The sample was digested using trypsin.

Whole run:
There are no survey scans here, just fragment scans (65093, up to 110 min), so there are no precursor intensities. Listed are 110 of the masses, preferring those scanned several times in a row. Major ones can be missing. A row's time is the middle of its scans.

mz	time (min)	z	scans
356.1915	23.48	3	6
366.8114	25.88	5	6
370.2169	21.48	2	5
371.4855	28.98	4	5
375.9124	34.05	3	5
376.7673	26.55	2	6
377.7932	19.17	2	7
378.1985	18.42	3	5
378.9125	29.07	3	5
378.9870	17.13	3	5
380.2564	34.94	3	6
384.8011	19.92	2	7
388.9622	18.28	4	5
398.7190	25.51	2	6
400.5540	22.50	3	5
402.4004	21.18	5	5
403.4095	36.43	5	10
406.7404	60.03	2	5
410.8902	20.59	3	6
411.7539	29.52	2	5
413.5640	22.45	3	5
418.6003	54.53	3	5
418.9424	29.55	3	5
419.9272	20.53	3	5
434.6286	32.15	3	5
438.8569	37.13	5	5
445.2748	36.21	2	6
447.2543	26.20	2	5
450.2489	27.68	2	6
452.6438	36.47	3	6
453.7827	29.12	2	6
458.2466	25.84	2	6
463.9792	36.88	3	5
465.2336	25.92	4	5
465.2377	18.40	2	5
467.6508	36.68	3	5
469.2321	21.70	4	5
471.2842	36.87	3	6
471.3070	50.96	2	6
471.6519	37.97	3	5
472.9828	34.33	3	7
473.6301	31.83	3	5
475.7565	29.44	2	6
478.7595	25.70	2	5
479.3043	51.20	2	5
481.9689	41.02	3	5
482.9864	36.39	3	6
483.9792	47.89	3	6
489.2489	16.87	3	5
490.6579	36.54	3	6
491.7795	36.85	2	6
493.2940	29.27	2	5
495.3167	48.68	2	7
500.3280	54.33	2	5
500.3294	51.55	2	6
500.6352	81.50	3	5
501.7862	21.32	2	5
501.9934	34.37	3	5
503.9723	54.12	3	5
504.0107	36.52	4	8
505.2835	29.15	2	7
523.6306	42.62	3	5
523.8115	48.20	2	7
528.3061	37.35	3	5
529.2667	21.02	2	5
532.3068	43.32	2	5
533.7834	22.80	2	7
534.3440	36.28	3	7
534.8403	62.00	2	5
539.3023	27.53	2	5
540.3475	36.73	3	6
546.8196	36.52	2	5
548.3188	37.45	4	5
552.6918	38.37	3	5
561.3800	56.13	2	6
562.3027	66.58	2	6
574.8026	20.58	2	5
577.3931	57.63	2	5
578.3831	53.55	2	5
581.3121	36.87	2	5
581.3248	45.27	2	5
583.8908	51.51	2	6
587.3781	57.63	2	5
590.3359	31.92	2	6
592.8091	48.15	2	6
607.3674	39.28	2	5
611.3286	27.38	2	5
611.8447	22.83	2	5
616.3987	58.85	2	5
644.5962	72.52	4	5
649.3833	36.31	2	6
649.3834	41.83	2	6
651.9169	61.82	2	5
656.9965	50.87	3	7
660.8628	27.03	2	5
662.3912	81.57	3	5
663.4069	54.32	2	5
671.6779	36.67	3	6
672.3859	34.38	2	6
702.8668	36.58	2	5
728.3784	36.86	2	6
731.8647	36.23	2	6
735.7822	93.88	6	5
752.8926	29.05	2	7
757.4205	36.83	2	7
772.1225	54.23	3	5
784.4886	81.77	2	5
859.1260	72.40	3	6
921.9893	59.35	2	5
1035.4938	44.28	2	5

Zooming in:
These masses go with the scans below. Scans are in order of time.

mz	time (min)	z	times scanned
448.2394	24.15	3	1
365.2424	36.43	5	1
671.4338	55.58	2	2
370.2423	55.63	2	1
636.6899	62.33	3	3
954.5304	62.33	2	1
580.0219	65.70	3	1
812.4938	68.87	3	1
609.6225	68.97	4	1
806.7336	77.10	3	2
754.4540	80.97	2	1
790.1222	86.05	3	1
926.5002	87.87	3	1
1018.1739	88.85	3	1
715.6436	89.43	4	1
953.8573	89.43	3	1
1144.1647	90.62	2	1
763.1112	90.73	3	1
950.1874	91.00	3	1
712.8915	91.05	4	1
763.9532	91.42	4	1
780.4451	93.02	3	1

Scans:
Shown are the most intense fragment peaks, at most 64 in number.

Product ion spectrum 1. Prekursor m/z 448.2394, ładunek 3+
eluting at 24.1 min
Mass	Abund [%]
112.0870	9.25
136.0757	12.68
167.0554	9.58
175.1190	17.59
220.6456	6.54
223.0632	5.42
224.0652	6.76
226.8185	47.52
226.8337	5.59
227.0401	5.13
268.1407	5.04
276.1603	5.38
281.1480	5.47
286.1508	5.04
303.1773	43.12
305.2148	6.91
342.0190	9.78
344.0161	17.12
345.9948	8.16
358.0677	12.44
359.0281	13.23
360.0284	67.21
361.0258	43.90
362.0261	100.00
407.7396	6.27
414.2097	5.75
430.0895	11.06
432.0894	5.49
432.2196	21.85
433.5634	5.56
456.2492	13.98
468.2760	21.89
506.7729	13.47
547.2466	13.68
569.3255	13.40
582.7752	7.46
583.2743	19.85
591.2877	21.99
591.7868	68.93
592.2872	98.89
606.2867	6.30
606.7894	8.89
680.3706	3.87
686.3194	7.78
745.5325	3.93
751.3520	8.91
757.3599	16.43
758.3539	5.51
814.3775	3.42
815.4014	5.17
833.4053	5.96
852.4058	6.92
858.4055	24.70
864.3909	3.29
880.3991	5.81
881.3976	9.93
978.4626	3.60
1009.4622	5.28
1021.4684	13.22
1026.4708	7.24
Sequences that fit:
1. [TMTpro]-YTARDEQR | 0.99
Peak identities: 175.1190 is y1, 303.1773 is y2, 432.2196 is y3, 547.2466 is y4, 468.2760 is b1, 569.3255 is b2, 456.2492 is b5++, 286.1508 is y2-NH3, 414.2097 is y3-H2O, 686.3194 is y5-NH3, 757.3599 is y6-NH3, 858.4055 is y7-NH3, 112.0870 is Imm-R-NH3, 136.0757 is Imm-Y, 305.2148 is intact tag

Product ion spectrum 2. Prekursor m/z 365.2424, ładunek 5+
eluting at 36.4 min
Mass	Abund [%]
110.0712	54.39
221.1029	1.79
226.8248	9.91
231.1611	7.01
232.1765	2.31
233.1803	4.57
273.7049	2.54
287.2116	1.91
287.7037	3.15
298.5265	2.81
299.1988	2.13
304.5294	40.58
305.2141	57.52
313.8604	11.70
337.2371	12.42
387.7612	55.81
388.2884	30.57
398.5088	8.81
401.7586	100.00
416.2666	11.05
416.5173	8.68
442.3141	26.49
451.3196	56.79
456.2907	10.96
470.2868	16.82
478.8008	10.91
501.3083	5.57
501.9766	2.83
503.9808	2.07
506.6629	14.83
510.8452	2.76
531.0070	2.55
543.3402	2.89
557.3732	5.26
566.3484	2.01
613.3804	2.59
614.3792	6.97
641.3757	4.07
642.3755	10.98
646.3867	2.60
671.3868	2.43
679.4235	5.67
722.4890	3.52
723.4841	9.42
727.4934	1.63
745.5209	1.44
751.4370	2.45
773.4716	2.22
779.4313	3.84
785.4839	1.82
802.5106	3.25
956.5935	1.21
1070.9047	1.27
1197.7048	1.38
Sequences that fit:
1. [TMTpro]-RLVEHK[TMTpro]K[TMTpro] | 0.99
Peak identities: 451.3196 is y1, 442.3141 is y2++, 510.8452 is y3++, 231.1611 is b1++, 287.7037 is b2++, 337.2371 is b3++, 802.5106 is b4, 401.7586 is b4++, 470.2868 is b5++, 313.8604 is b5+++, 557.3732 is b2-NH3, 785.4839 is b4-NH3, 110.0712 is Imm-H, 305.2141 is intact tag

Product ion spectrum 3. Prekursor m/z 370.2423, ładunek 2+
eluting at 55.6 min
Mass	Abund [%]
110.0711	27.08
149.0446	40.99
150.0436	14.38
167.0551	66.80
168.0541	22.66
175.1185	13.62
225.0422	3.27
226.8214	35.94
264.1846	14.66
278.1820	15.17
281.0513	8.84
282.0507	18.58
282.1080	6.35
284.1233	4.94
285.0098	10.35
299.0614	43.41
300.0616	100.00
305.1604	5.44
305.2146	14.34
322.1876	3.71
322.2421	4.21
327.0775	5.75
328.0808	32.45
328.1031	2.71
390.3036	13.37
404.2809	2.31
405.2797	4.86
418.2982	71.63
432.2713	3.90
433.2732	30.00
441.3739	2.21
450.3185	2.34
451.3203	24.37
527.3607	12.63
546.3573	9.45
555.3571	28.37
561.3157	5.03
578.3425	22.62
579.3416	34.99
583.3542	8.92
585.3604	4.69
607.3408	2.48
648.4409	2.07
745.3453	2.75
Sequences that fit: not identified

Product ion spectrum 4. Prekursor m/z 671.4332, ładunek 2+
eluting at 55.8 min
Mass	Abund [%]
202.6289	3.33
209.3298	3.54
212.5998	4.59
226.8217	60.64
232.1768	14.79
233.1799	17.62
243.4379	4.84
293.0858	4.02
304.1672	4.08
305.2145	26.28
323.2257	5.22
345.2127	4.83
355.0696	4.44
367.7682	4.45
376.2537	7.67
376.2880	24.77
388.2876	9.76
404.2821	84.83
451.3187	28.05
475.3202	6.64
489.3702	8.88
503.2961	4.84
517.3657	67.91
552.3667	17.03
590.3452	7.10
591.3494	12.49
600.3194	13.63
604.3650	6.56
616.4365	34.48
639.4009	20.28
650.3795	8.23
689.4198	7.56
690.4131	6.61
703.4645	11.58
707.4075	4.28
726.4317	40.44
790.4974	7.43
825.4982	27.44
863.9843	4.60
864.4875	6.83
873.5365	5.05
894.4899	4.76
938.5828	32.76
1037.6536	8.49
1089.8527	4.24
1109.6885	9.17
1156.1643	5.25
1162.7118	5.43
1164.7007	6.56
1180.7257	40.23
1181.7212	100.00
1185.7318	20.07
Sequences that fit:
1. [TMTpro]-VLVSSTK[TMTpro] | 0.99
Peak identities: 451.3187 is y1, 552.3667 is y2, 639.4009 is y3, 726.4317 is y4, 825.4982 is y5, 938.5828 is y6, 404.2821 is b1, 517.3657 is b2, 616.4365 is b3, 703.4645 is b4, 790.4974 is b5, 873.5365 is b6-H2O, 376.2880 is a1, 489.3702 is a2, 305.2145 is intact tag

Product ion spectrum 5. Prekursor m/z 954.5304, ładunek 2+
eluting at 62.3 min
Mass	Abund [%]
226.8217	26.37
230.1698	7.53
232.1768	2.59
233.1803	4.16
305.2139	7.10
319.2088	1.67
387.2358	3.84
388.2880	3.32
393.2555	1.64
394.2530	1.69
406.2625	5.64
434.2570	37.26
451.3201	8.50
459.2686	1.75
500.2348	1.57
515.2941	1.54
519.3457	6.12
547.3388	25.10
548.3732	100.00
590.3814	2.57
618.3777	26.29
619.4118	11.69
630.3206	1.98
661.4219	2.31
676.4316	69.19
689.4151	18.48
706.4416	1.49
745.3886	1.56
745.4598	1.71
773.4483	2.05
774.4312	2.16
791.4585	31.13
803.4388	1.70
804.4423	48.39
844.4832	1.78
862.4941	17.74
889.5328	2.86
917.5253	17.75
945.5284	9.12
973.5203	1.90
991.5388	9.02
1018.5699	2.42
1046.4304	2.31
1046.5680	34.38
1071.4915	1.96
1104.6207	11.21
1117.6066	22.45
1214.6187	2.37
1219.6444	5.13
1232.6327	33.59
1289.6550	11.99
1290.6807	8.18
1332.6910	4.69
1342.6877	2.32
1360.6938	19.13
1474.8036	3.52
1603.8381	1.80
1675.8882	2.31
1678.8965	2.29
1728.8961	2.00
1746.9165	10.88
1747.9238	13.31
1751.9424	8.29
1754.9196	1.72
Sequences that fit:
1. [TMTpro]-EIAADLEAN[Deamidated]GAPK[TMTpro] | 0.99
Peak identities: 451.3201 is y1, 548.3732 is y2, 619.4118 is y3, 676.4316 is y4, 791.4585 is y5, 862.4941 is y6, 991.5388 is y7, 1104.6207 is y8, 1219.6444 is y9, 1290.6807 is y10, 1474.8036 is y12, 434.2570 is b1, 547.3388 is b2, 618.3777 is b3, 689.4151 is b4, 804.4423 is b5, 917.5253 is b6, 1046.5680 is b7, 1117.6066 is b8, 1232.6327 is b9, 1289.6550 is b10, 1360.6938 is b11, 774.4312 is y5-NH3, 973.5203 is y7-H2O, 1214.6187 is b9-H2O, 1342.6877 is b11-H2O, 406.2625 is a1, 519.3457 is a2, 590.3814 is a3, 661.4219 is a4, 889.5328 is a6, 1018.5699 is a7, 1332.6910 is a11, 945.5284 is prec-H2O++, 305.2139 is intact tag

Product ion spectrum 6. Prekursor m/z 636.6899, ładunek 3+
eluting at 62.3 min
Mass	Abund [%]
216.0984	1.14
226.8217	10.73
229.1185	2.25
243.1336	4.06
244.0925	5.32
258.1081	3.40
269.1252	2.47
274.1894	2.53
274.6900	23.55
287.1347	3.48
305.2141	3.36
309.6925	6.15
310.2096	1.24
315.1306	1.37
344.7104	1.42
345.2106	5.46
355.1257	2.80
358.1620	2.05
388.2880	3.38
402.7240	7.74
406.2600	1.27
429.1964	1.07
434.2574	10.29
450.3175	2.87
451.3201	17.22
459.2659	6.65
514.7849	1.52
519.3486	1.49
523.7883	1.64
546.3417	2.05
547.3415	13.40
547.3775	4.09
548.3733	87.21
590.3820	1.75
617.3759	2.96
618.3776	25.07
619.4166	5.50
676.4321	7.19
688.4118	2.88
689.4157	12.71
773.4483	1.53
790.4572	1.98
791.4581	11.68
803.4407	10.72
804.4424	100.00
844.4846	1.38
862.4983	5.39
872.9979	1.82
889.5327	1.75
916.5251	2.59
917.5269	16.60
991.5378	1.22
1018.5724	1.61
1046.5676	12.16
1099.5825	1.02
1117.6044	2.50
Same neutral mass as scan 5, in a different charge state and at about the same time. Recurring here: that scan's b8, y1, y2, y3, y4, y5, y6 and y7.
Sequences that fit:
1. [TMTpro]-EIAADLEAN[Deamidated]GAPK[TMTpro] | 0.99
Peak identities: 451.3201 is y1, 548.3733 is y2, 274.6900 is y2++, 619.4166 is y3, 310.2096 is y3++, 676.4321 is y4, 791.4581 is y5, 862.4983 is y6, 991.5378 is y7, 434.2574 is b1, 547.3415 is b2, 618.3776 is b3, 689.4157 is b4, 804.4424 is b5, 917.5269 is b6, 1046.5676 is b7, 1117.6044 is b8, 406.2600 is a1, 519.3486 is a2, 590.3820 is a3, 889.5327 is a6, 1018.5724 is a7, 229.1185 is int DL, 243.1336 is int LE, 244.0925 is int AN[Deamidated]G, 258.1081 is int AAD, 315.1306 is int AN[Deamidated]GA, 358.1620 is int DLE, 429.1964 is int ADLE, 305.2141 is intact tag

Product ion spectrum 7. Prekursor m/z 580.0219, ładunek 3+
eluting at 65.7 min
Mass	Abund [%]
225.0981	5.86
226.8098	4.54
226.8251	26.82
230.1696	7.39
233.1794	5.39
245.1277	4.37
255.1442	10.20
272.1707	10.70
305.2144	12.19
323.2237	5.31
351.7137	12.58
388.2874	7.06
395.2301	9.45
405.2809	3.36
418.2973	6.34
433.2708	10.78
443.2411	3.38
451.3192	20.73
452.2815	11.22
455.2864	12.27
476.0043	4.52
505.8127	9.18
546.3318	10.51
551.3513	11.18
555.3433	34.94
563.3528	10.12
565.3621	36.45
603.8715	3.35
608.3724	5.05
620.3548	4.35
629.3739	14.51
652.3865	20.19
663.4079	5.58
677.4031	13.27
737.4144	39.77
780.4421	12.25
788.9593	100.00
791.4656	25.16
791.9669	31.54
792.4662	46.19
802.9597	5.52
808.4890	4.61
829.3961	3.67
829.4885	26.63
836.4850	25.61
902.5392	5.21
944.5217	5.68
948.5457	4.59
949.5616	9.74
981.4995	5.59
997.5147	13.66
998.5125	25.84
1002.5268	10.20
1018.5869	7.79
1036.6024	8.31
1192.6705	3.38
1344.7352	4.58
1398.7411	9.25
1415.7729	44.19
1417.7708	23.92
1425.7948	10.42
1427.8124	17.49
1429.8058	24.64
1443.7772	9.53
Sequences that fit:
1. [TMTpro]-GK[TMTpro]DTVPFLPR | 0.99
Peak identities: 272.1707 is y2, 629.3739 is y5, 829.4885 is y7, 944.5217 is y8, 455.2864 is b3++, 505.8127 is b4++, 555.3433 is b5++, 603.8715 is b6++, 677.4031 is b7++, 255.1442 is y2-NH3, 546.3318 is b5-H2O++, 305.2144 is intact tag
Likely co-fragmented peptide: [TMTpro]-FVGEVLSHNK[TMTpro], 3+, precursor 580.01. Ions: 451.3192 is y1, 551.3513 is b2, 565.3621 is y2, 608.3724 is b3, 737.4144 is b4, 836.4850 is b5, 902.5392 is y5, 949.5616 is b6, 1036.6024 is b7

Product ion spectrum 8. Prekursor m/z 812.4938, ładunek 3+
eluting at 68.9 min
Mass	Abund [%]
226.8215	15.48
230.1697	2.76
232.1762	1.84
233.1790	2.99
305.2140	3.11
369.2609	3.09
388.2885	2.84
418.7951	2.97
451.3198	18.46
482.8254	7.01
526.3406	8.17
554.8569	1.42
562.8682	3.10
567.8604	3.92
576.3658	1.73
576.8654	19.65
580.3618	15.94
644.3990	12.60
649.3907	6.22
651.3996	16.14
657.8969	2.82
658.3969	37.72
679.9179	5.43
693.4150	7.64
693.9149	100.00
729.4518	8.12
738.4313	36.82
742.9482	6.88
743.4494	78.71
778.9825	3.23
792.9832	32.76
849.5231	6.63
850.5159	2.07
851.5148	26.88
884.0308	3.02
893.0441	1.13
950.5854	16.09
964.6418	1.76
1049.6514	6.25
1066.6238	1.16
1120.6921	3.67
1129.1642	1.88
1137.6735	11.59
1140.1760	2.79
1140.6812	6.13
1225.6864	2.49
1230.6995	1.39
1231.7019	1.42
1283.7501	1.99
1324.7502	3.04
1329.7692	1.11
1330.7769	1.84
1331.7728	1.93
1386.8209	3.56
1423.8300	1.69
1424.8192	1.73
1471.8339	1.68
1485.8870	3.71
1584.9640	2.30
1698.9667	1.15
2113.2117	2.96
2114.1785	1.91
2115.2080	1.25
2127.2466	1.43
Sequences that fit:
1. [TMTpro]-K[TMTpro]VQSTYAVVLSAEK[TMTpro] | 0.99
Peak identities: 451.3198 is y1, 580.3618 is y2, 651.3996 is y3, 738.4313 is y4, 851.5148 is y5, 950.5854 is y6, 1049.6514 is y7, 1120.6921 is y8, 1283.7501 is y9, 1471.8339 is y11, 1698.9667 is y13, 369.2609 is b1++, 418.7951 is b2++, 964.6418 is b3, 482.8254 is b3++, 526.3406 is b4++, 576.8654 is b5++, 658.3969 is b6++, 1386.8209 is b7, 693.9149 is b7++, 1485.8870 is b8, 743.4494 is b8++, 1584.9640 is b9, 792.9832 is b9++, 849.5231 is b10++, 893.0441 is b11++, 567.8604 is b5-H2O++, 649.3907 is b6-H2O++, 884.0308 is b11-H2O++, 305.2140 is intact tag

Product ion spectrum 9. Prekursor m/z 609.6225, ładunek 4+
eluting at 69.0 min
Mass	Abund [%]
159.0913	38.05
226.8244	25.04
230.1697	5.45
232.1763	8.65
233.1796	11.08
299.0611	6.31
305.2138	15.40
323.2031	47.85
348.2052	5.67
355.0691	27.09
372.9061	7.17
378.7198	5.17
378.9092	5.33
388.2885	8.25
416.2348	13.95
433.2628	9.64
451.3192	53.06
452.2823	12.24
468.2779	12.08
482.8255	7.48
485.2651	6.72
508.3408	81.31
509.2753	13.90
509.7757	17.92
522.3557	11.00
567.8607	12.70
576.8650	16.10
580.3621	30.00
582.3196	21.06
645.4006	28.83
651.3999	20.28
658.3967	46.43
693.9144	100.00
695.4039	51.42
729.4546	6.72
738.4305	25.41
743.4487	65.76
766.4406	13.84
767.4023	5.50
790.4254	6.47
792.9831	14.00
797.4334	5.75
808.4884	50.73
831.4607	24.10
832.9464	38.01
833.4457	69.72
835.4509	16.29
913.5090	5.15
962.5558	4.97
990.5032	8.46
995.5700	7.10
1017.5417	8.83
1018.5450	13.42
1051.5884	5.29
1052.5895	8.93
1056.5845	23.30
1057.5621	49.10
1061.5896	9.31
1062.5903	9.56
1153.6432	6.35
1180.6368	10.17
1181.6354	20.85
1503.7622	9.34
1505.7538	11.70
The same neutral mass as scan 8, at another charge and at about the same time. Recurring here: scan 8's b6++, b7++, b8++, b9++, y1, y2, y3 and y4.
Sequences that fit:
1. [TMTpro]-K[TMTpro]VQSTYAVVLSAEK[TMTpro] | 0.99
Peak identities: 451.3192 is y1, 580.3621 is y2, 651.3999 is y3, 738.4305 is y4, 482.8255 is b3++, 576.8650 is b5++, 658.3967 is b6++, 693.9144 is b7++, 743.4487 is b8++, 792.9831 is b9++, 567.8607 is b5-H2O++, 305.2138 is intact tag

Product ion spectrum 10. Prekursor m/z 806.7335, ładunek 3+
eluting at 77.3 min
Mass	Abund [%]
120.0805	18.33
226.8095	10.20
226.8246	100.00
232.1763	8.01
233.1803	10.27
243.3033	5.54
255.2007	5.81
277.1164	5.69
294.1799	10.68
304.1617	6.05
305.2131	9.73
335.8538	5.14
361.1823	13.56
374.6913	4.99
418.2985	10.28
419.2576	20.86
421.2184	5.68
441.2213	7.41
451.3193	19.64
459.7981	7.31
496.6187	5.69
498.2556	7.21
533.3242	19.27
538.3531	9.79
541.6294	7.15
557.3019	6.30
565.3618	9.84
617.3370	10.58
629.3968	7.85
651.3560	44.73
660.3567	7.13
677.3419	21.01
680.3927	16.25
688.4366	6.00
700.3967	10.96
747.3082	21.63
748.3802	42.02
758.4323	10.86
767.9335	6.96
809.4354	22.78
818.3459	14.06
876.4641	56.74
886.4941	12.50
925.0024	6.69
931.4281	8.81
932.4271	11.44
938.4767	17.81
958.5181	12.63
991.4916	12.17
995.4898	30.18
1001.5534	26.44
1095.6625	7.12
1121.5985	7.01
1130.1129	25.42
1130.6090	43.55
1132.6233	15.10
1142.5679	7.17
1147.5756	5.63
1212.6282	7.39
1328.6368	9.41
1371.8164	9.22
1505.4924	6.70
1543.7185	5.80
Sequences that fit:
1. [TMTpro]-LDFEEGFEGVDPQPLHER | 0.99
Peak identities: 304.1617 is y2, 441.2213 is y3, 651.3560 is y5, 876.4641 is y7, 991.4916 is y8, 1147.5756 is y10, 418.2985 is b1, 533.3242 is b2, 680.3927 is b3, 809.4354 is b4, 938.4767 is b5, 995.4898 is b6, 1142.5679 is b7, 1328.6368 is b9, 120.0805 is Imm-F, 305.2131 is intact tag
Likely co-fragmented peptide: [TMTpro]-NPLEQYYLVQGGFK[TMTpro]R, 3+, precursor 807.46. Ions: 629.3968 is b3, 758.4323 is b4, 886.4941 is b5, 1095.6625 is y7

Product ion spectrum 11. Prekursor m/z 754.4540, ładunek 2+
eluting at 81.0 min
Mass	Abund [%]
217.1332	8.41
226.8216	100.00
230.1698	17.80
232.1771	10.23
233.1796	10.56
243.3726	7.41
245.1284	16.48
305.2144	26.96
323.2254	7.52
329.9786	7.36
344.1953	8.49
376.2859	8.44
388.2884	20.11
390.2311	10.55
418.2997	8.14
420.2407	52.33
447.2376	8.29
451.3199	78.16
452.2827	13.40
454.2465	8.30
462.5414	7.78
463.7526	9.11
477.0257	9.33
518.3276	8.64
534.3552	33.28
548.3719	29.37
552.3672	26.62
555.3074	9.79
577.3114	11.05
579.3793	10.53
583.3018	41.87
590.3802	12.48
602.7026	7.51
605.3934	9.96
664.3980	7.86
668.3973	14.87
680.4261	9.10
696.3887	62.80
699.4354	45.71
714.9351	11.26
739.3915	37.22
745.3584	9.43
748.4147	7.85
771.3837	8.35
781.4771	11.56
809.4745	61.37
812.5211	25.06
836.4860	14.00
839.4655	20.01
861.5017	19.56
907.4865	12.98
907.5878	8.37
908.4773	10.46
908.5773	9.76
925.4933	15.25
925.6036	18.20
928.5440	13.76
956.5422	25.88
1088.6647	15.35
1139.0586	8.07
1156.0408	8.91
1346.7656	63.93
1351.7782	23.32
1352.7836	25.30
Sequences that fit:
1. [TMTpro]-DYLLFTK[TMTpro] | 0.99
Peak identities: 451.3199 is y1, 552.3672 is y2, 699.4354 is y3, 812.5211 is y4, 925.6036 is y5, 1088.6647 is y6, 420.2407 is b1, 583.3018 is b2, 696.3887 is b3, 809.4745 is b4, 956.5422 is b5, 534.3552 is y2-H2O, 907.5878 is y5-H2O, 908.5773 is y5-NH3, 555.3074 is a2, 668.3973 is a3, 781.4771 is a4, 928.5440 is a5, 305.2144 is intact tag
Likely co-fragmented peptide: [TMTpro]-SDALGLMQVVQHTAGK[TMTpro], 3+, precursor 755.10. Ions: 579.3793 is y3, 680.4261 is y4, 748.4147 is b5, 861.5017 is b6

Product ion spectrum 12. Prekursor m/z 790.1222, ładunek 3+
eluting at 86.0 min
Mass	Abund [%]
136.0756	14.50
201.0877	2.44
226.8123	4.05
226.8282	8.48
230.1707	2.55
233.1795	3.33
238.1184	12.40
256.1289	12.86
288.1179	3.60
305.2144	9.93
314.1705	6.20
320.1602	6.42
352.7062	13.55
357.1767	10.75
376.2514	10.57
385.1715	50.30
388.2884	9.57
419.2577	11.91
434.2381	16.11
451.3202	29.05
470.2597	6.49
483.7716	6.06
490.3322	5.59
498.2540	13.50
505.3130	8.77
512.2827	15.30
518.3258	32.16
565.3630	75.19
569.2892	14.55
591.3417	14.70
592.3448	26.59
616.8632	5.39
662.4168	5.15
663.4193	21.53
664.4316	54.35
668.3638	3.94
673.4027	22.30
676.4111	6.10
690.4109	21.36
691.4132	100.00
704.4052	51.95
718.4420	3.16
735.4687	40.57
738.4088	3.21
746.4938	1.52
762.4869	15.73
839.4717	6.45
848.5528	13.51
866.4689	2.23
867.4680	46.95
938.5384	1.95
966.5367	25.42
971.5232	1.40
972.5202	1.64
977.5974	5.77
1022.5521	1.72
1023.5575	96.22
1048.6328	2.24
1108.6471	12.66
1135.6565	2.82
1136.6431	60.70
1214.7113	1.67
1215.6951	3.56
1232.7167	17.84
Sequences that fit:
1. [TMTpro]-NVWYVGIPSAELAVNK[TMTpro] | 0.50
2. [TMTpro]-NVWYVGLPSAELAVNK[TMTpro] | 0.50
Mass alone cannot separate the I and L versions.
Peak identities, assuming the first: 451.3202 is y1, 565.3630 is y2, 664.4316 is y3, 735.4687 is y4, 848.5528 is y5, 977.5974 is y6, 1048.6328 is y7, 1135.6565 is y8, 1232.7167 is y9, 616.8632 is y9++, 673.4027 is y10++, 419.2577 is b1, 518.3258 is b2, 704.4052 is b3, 867.4680 is b4, 966.5367 is b5, 1023.5575 is b6, 1136.6431 is b7, 718.4420 is y4-NH3, 1214.7113 is y9-H2O, 1215.6951 is b8-H2O, 490.3322 is a2, 676.4111 is a3, 839.4717 is a4, 938.5384 is a5, 1108.6471 is a7, 201.0877 is int AE, 238.1184 is int PSA-H2O, 256.1289 is int PSA, 288.1179 is int SAE, 314.1705 is int AEL, 320.1602 is int YVG, 385.1715 is int PSAE, 498.2540 is int PSAEL, 569.2892 is int PSAELA, 136.0756 is Imm-Y, 305.2144 is intact tag

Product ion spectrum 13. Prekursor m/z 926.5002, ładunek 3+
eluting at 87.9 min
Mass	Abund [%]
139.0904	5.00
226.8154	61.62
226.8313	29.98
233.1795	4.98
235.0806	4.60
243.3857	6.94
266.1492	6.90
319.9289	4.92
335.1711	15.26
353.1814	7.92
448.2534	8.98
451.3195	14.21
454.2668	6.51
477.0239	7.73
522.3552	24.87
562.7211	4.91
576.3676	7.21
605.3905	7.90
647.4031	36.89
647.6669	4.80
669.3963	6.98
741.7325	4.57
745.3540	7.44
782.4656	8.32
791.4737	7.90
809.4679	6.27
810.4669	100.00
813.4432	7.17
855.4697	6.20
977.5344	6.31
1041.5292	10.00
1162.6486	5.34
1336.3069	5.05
Sequences that fit:
1. [TMTpro]-TAVAYPPASLVNTFGEWM[Oxidation]AK[TMTpro] | 0.90
Peak identities: 451.3195 is y1, 522.3552 is y2, 669.3963 is y3, 855.4697 is y4, 1041.5292 is y6, 576.3676 is b3, 647.4031 is b4, 810.4669 is b5, 1162.6486 is b9, 605.3905 is y3-CH4SO, 791.4737 is y4-CH4SO, 977.5344 is y6-CH4SO, 266.1492 is int PPA, 353.1814 is int PPAS

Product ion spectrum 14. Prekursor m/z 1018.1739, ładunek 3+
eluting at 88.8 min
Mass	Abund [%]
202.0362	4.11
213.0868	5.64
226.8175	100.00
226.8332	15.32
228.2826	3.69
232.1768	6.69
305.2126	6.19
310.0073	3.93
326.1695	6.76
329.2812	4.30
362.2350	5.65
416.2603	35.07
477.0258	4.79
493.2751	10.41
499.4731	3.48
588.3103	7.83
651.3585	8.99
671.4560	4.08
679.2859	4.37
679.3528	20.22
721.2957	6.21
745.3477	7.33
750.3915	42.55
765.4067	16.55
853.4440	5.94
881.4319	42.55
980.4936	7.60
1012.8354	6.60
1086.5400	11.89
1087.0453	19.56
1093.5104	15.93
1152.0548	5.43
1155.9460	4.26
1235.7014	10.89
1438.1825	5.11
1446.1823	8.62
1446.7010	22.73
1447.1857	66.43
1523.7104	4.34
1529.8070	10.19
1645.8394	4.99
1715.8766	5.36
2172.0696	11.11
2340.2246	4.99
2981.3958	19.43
Sequences that fit:
1. [TMTpro]-GMWAMPDLMADMYSQK[TMTpro]GDQLR | 0.99
Peak identities: 416.2603 is y3, 588.3103 is y5, 1235.7014 is y8, 1529.8070 is y10, 765.4067 is y10++, 1715.8766 is y12, 980.4936 is y14++, 2172.0696 is y16, 1086.5400 is y16++, 1152.0548 is y17++, 362.2350 is b1, 493.2751 is b2, 679.3528 is b3, 750.3915 is b4, 881.4319 is b5, 1093.5104 is b7, 1523.7104 is b11, 651.3585 is a3, 213.0868 is int PD, 326.1695 is int PDL, 305.2126 is intact tag, 1087.0453 is y16++ M+1

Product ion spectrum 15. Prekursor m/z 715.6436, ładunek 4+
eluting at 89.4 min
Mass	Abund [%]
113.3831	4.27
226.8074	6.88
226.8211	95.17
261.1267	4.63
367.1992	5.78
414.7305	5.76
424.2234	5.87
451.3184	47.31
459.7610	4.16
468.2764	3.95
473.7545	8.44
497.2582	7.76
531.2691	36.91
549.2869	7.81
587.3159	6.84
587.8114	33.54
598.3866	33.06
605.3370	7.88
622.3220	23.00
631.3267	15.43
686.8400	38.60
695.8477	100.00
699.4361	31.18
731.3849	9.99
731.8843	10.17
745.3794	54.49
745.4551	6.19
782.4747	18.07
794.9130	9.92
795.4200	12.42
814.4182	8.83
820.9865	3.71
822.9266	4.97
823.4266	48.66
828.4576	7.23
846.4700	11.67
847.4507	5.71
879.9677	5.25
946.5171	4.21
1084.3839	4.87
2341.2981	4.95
Sequences that fit:
1. [TMTpro]-YHQNVDLSEVVGLAALM[Oxidation]TFK[TMTpro] | 0.99
Peak identities: 451.3184 is y1, 598.3866 is y2, 699.4361 is y3, 846.4700 is y4, 468.2764 is b1, 605.3370 is b2, 367.1992 is b3++, 424.2234 is b4++, 473.7545 is b5++, 531.2691 is b6++, 587.8114 is b7++, 631.3267 is b8++, 695.8477 is b9++, 745.3794 is b10++, 794.9130 is b11++, 823.4266 is b12++, 879.9677 is b13++, 782.4747 is y4-CH4SO, 828.4576 is y4-H2O, 414.7305 is y4-H2O++, 622.3220 is b8-H2O++, 686.8400 is b9-H2O++, 814.4182 is b12-H2O++, 261.1267 is int LM[Oxidation], 795.4200 is b11++ M+1

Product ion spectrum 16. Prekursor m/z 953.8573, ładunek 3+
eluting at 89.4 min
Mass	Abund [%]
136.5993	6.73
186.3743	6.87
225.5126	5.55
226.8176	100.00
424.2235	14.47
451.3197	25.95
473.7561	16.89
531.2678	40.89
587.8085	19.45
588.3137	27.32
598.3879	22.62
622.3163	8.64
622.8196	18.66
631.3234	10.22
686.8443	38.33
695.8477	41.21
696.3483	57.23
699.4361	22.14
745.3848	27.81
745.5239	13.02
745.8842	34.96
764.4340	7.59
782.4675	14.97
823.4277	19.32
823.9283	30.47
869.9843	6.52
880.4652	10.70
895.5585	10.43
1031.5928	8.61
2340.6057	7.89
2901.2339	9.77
The same neutral mass as scan 15, at another charge and at about the same time. Shared peaks include that scan's b7++, b8++, b9++, b10++, b12++, y1, y2 and y3.
Sequences that fit:
1. [TMTpro]-YHQNVDLSEVVGLAALM[Oxidation]TFK[TMTpro] | 0.99
Peak identities: 451.3197 is y1, 598.3879 is y2, 699.4361 is y3, 424.2235 is b4++, 473.7561 is b5++, 531.2678 is b6++, 587.8085 is b7++, 631.3234 is b8++, 695.8477 is b9++, 745.3848 is b10++, 823.4277 is b12++, 782.4675 is y4-CH4SO, 895.5585 is y5-CH4SO, 622.3163 is b8-H2O++, 622.8196 is b8-NH3++, 686.8443 is b9-H2O++, 588.3137 is b7++ M+1, 696.3483 is b9++ M+1, 745.8842 is b10++ M+1, 823.9283 is b12++ M+1

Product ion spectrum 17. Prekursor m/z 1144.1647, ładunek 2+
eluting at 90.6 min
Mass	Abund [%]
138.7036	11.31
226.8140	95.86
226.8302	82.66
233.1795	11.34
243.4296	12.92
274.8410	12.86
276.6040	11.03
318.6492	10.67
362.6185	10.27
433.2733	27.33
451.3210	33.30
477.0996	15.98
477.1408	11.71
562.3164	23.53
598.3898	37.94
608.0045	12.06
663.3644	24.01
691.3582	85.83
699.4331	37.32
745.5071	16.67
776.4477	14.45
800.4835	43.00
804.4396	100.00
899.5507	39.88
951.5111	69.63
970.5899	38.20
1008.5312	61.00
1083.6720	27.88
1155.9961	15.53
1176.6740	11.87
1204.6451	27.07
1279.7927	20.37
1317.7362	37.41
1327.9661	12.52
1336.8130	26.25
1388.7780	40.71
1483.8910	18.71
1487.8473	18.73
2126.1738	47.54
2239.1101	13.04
Sequences that fit:
1. [TMTpro]-QEEIFGPVLAVTTFK[TMTpro] | 0.99
Peak identities: 451.3210 is y1, 598.3898 is y2, 699.4331 is y3, 800.4835 is y4, 899.5507 is y5, 970.5899 is y6, 1083.6720 is y7, 1279.7927 is y9, 1336.8130 is y10, 1483.8910 is y11, 433.2733 is b1, 562.3164 is b2, 691.3582 is b3, 804.4396 is b4, 951.5111 is b5, 1008.5312 is b6, 1204.6451 is b8, 1317.7362 is b9, 1388.7780 is b10, 1487.8473 is b11, 663.3644 is a3, 776.4477 is a4

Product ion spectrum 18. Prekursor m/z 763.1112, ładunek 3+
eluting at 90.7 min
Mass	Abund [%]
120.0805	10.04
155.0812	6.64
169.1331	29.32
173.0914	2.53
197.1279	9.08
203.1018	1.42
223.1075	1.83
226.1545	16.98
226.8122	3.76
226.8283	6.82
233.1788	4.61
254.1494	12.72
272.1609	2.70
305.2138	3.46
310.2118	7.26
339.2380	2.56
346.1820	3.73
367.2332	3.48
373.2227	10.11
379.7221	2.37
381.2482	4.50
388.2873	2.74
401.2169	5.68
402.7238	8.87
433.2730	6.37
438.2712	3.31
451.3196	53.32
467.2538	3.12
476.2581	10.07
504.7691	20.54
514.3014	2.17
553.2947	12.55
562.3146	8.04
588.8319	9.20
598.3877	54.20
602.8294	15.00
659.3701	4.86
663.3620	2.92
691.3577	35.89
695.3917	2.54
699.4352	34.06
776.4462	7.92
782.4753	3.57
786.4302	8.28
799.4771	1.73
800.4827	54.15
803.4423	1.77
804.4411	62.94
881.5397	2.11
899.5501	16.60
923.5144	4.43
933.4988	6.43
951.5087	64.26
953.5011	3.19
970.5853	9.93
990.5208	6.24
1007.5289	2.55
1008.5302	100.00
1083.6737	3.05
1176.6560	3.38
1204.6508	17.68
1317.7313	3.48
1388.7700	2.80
The same neutral mass as scan 17, in a different charge state and at about the same time. The peaks in common include scan 17's b10, y1, y2, y3, y4, y5, y6 and y7.
Sequences that fit:
1. [TMTpro]-QEEIFGPVLAVTTFK[TMTpro] | 0.99
Peak identities: 451.3196 is y1, 598.3877 is y2, 699.4352 is y3, 800.4827 is y4, 899.5501 is y5, 970.5853 is y6, 1083.6737 is y7, 433.2730 is b1, 562.3146 is b2, 691.3577 is b3, 804.4411 is b4, 951.5087 is b5, 1008.5302 is b6, 1204.6508 is b8, 1317.7313 is b9, 1388.7700 is b10, 782.4753 is y4-H2O, 881.5397 is y5-H2O, 786.4302 is b4-H2O, 933.4988 is b5-H2O, 990.5208 is b6-H2O, 663.3620 is a3, 776.4462 is a4, 923.5144 is a5, 1176.6560 is a8, 155.0812 is int GP, 169.1331 is int PV-CO, 197.1279 is int PV, 203.1018 is int TT, 254.1494 is int GPV, 272.1609 is int AVT, 310.2118 is int PVL, 367.2332 is int GPVL, 381.2482 is int PVLA, 401.2169 is int FGPV, 120.0805 is Imm-F, 305.2138 is intact tag

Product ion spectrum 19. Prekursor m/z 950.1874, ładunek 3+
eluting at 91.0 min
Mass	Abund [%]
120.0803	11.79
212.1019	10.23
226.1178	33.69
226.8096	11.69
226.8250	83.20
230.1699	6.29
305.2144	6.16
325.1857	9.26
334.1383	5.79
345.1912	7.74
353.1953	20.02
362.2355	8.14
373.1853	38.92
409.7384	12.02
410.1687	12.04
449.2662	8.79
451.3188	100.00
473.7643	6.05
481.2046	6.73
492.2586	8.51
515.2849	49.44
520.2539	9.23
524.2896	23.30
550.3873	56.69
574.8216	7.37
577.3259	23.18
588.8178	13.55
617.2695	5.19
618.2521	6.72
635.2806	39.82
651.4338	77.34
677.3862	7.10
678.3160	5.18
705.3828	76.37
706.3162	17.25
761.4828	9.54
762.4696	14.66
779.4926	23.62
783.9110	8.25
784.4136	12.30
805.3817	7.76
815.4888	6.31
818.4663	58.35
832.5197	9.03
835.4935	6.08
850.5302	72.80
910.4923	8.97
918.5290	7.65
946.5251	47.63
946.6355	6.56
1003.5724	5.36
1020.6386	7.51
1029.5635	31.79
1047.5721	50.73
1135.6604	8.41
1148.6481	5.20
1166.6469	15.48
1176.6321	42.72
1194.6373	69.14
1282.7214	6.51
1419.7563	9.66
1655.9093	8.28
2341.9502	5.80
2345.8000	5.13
Sequences that fit:
1. [TMTpro]-GSQQLQTFPQFFDAVAQTVK[TMTpro] | 0.99
Peak identities: 451.3188 is y1, 550.3873 is y2, 651.4338 is y3, 779.4926 is y4, 850.5302 is y5, 1020.6386 is y7, 1135.6604 is y8, 1282.7214 is y9, 362.2355 is b1, 449.2662 is b2, 577.3259 is b3, 705.3828 is b4, 818.4663 is b5, 946.5251 is b6, 1047.5721 is b7, 1194.6373 is b8, 1419.7563 is b10, 761.4828 is y4-H2O, 762.4696 is y4-NH3, 832.5197 is y5-H2O, 1029.5635 is b7-H2O, 1176.6321 is b8-H2O, 677.3862 is a4, 918.5290 is a6, 1166.6469 is a8, 226.1178 is int PQ, 334.1383 is int FDA, 373.1853 is int FPQ, 410.1687 is int FFD, 481.2046 is int FFDA, 520.2539 is int FPQF, 635.2806 is int PQFFD, 706.3162 is int PQFFDA, 120.0803 is Imm-F, 305.2144 is intact tag

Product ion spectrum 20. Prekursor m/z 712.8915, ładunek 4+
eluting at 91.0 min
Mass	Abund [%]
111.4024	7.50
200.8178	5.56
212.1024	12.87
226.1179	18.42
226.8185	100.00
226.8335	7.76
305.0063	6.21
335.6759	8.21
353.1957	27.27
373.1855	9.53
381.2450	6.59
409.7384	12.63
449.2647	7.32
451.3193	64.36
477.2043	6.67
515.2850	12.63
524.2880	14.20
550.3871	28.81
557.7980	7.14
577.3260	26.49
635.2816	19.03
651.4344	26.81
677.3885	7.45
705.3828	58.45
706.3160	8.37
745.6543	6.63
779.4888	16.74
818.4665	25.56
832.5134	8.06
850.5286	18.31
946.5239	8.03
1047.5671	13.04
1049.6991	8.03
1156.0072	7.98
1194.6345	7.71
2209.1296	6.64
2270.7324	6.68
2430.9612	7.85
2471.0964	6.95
Same neutral mass as scan 19, at another charge and at about the same time. Shared peaks include scan 19's b6, b7, b8, y1, y2, y3, y4 and y5.
Sequences that fit:
1. [TMTpro]-GSQQLQTFPQFFDAVAQTVK[TMTpro] | 0.99
Peak identities: 451.3193 is y1, 550.3871 is y2, 651.4344 is y3, 779.4888 is y4, 850.5286 is y5, 449.2647 is b2, 577.3260 is b3, 705.3828 is b4, 818.4665 is b5, 946.5239 is b6, 1047.5671 is b7, 1194.6345 is b8, 381.2450 is y4-H2O++, 832.5134 is y5-H2O, 677.3885 is a4, 226.1179 is int PQ, 373.1855 is int FPQ, 635.2816 is int PQFFD, 706.3160 is int PQFFDA

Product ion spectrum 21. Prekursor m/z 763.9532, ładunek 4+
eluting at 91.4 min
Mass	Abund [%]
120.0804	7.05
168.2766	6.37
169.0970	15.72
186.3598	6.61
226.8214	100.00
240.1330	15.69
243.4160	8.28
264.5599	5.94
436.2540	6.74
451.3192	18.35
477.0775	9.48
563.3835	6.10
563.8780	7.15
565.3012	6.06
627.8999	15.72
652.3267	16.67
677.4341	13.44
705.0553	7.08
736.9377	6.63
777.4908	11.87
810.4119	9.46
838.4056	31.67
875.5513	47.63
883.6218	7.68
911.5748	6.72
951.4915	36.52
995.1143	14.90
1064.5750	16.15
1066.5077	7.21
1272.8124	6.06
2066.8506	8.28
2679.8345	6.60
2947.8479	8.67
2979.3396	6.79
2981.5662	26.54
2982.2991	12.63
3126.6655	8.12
Sequences that fit:
1. [TMTpro]-MESWLIPAAPVTVVEEIK[TMTpro]K[TMTpro] | 0.99
Peak identities: 451.3192 is y1, 883.6218 is y2, 627.8999 is y5++, 677.4341 is y6++, 777.4908 is y8++, 875.5513 is y10++, 995.1143 is y13++, 436.2540 is b1, 565.3012 is b2, 652.3267 is b3, 838.4056 is b4, 951.4915 is b5, 1064.5750 is b6, 810.4119 is a4, 169.0970 is int PA, 240.1330 is int PAA

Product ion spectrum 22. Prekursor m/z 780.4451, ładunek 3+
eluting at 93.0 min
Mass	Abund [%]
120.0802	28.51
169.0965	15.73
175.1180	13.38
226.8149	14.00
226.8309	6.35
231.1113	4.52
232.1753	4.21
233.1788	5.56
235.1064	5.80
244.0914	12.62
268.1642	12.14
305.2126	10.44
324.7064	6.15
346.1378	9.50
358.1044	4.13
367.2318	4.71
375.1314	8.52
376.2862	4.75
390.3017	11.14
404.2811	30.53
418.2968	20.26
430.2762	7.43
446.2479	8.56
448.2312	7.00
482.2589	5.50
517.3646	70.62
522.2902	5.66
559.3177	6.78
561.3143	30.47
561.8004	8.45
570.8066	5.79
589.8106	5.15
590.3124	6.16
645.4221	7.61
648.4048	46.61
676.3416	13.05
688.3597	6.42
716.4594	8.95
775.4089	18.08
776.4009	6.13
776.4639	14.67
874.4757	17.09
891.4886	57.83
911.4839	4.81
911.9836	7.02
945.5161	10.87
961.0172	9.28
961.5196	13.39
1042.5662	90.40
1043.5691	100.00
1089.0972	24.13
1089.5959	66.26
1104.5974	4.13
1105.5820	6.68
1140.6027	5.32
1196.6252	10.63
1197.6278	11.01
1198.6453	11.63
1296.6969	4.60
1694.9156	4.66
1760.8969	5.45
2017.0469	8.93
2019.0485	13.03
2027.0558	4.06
Sequences that fit:
1. [TMTpro]-IVQAMEEIK[TMTpro]EELAAR with an M+1 precursor | 0.99
Peak identities: 175.1180 is y1, 430.2762 is y4, 559.3177 is y5, 688.3597 is y6, 911.4839 is y13++, 961.0172 is y14++, 418.2968 is b1, 517.3646 is b2, 645.4221 is b3, 716.4594 is b4, 1105.5820 is b7, 390.3017 is a1, 305.2126 is intact tag, 911.9836 is y13++ M+1, 961.5196 is y14++ M+1

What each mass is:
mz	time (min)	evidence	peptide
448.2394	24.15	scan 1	[TMTpro]-YTARDEQR
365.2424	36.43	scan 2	[TMTpro]-RLVEHK[TMTpro]K[TMTpro]
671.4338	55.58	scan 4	[TMTpro]-VLVSSTK[TMTpro]
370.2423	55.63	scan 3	not assigned
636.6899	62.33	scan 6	[TMTpro]-EIAADLEAN[Deamidated]GAPK[TMTpro]
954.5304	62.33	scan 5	[TMTpro]-EIAADLEAN[Deamidated]GAPK[TMTpro]
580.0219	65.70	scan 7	[TMTpro]-GK[TMTpro]DTVPFLPR
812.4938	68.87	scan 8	[TMTpro]-K[TMTpro]VQSTYAVVLSAEK[TMTpro]
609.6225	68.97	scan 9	[TMTpro]-K[TMTpro]VQSTYAVVLSAEK[TMTpro]
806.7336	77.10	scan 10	[TMTpro]-LDFEEGFEGVDPQPLHER
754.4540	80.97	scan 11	[TMTpro]-DYLLFTK[TMTpro]
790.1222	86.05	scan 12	[TMTpro]-NVWYVGIPSAELAVNK[TMTpro] (I or L uncertain)
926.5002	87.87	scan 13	[TMTpro]-TAVAYPPASLVNTFGEWM[Oxidation]AK[TMTpro]
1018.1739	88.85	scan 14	[TMTpro]-GMWAMPDLMADMYSQK[TMTpro]GDQLR
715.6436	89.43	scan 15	[TMTpro]-YHQNVDLSEVVGLAALM[Oxidation]TFK[TMTpro]
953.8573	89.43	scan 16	[TMTpro]-YHQNVDLSEVVGLAALM[Oxidation]TFK[TMTpro]
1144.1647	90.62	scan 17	[TMTpro]-QEEIFGPVLAVTTFK[TMTpro]
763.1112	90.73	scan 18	[TMTpro]-QEEIFGPVLAVTTFK[TMTpro]
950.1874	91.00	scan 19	[TMTpro]-GSQQLQTFPQFFDAVAQTVK[TMTpro]
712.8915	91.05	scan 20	[TMTpro]-GSQQLQTFPQFFDAVAQTVK[TMTpro]
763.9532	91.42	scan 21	[TMTpro]-MESWLIPAAPVTVVEEIK[TMTpro]K[TMTpro]
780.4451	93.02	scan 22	[TMTpro]-IVQAMEEIK[TMTpro]EELAAR with an M+1 precursor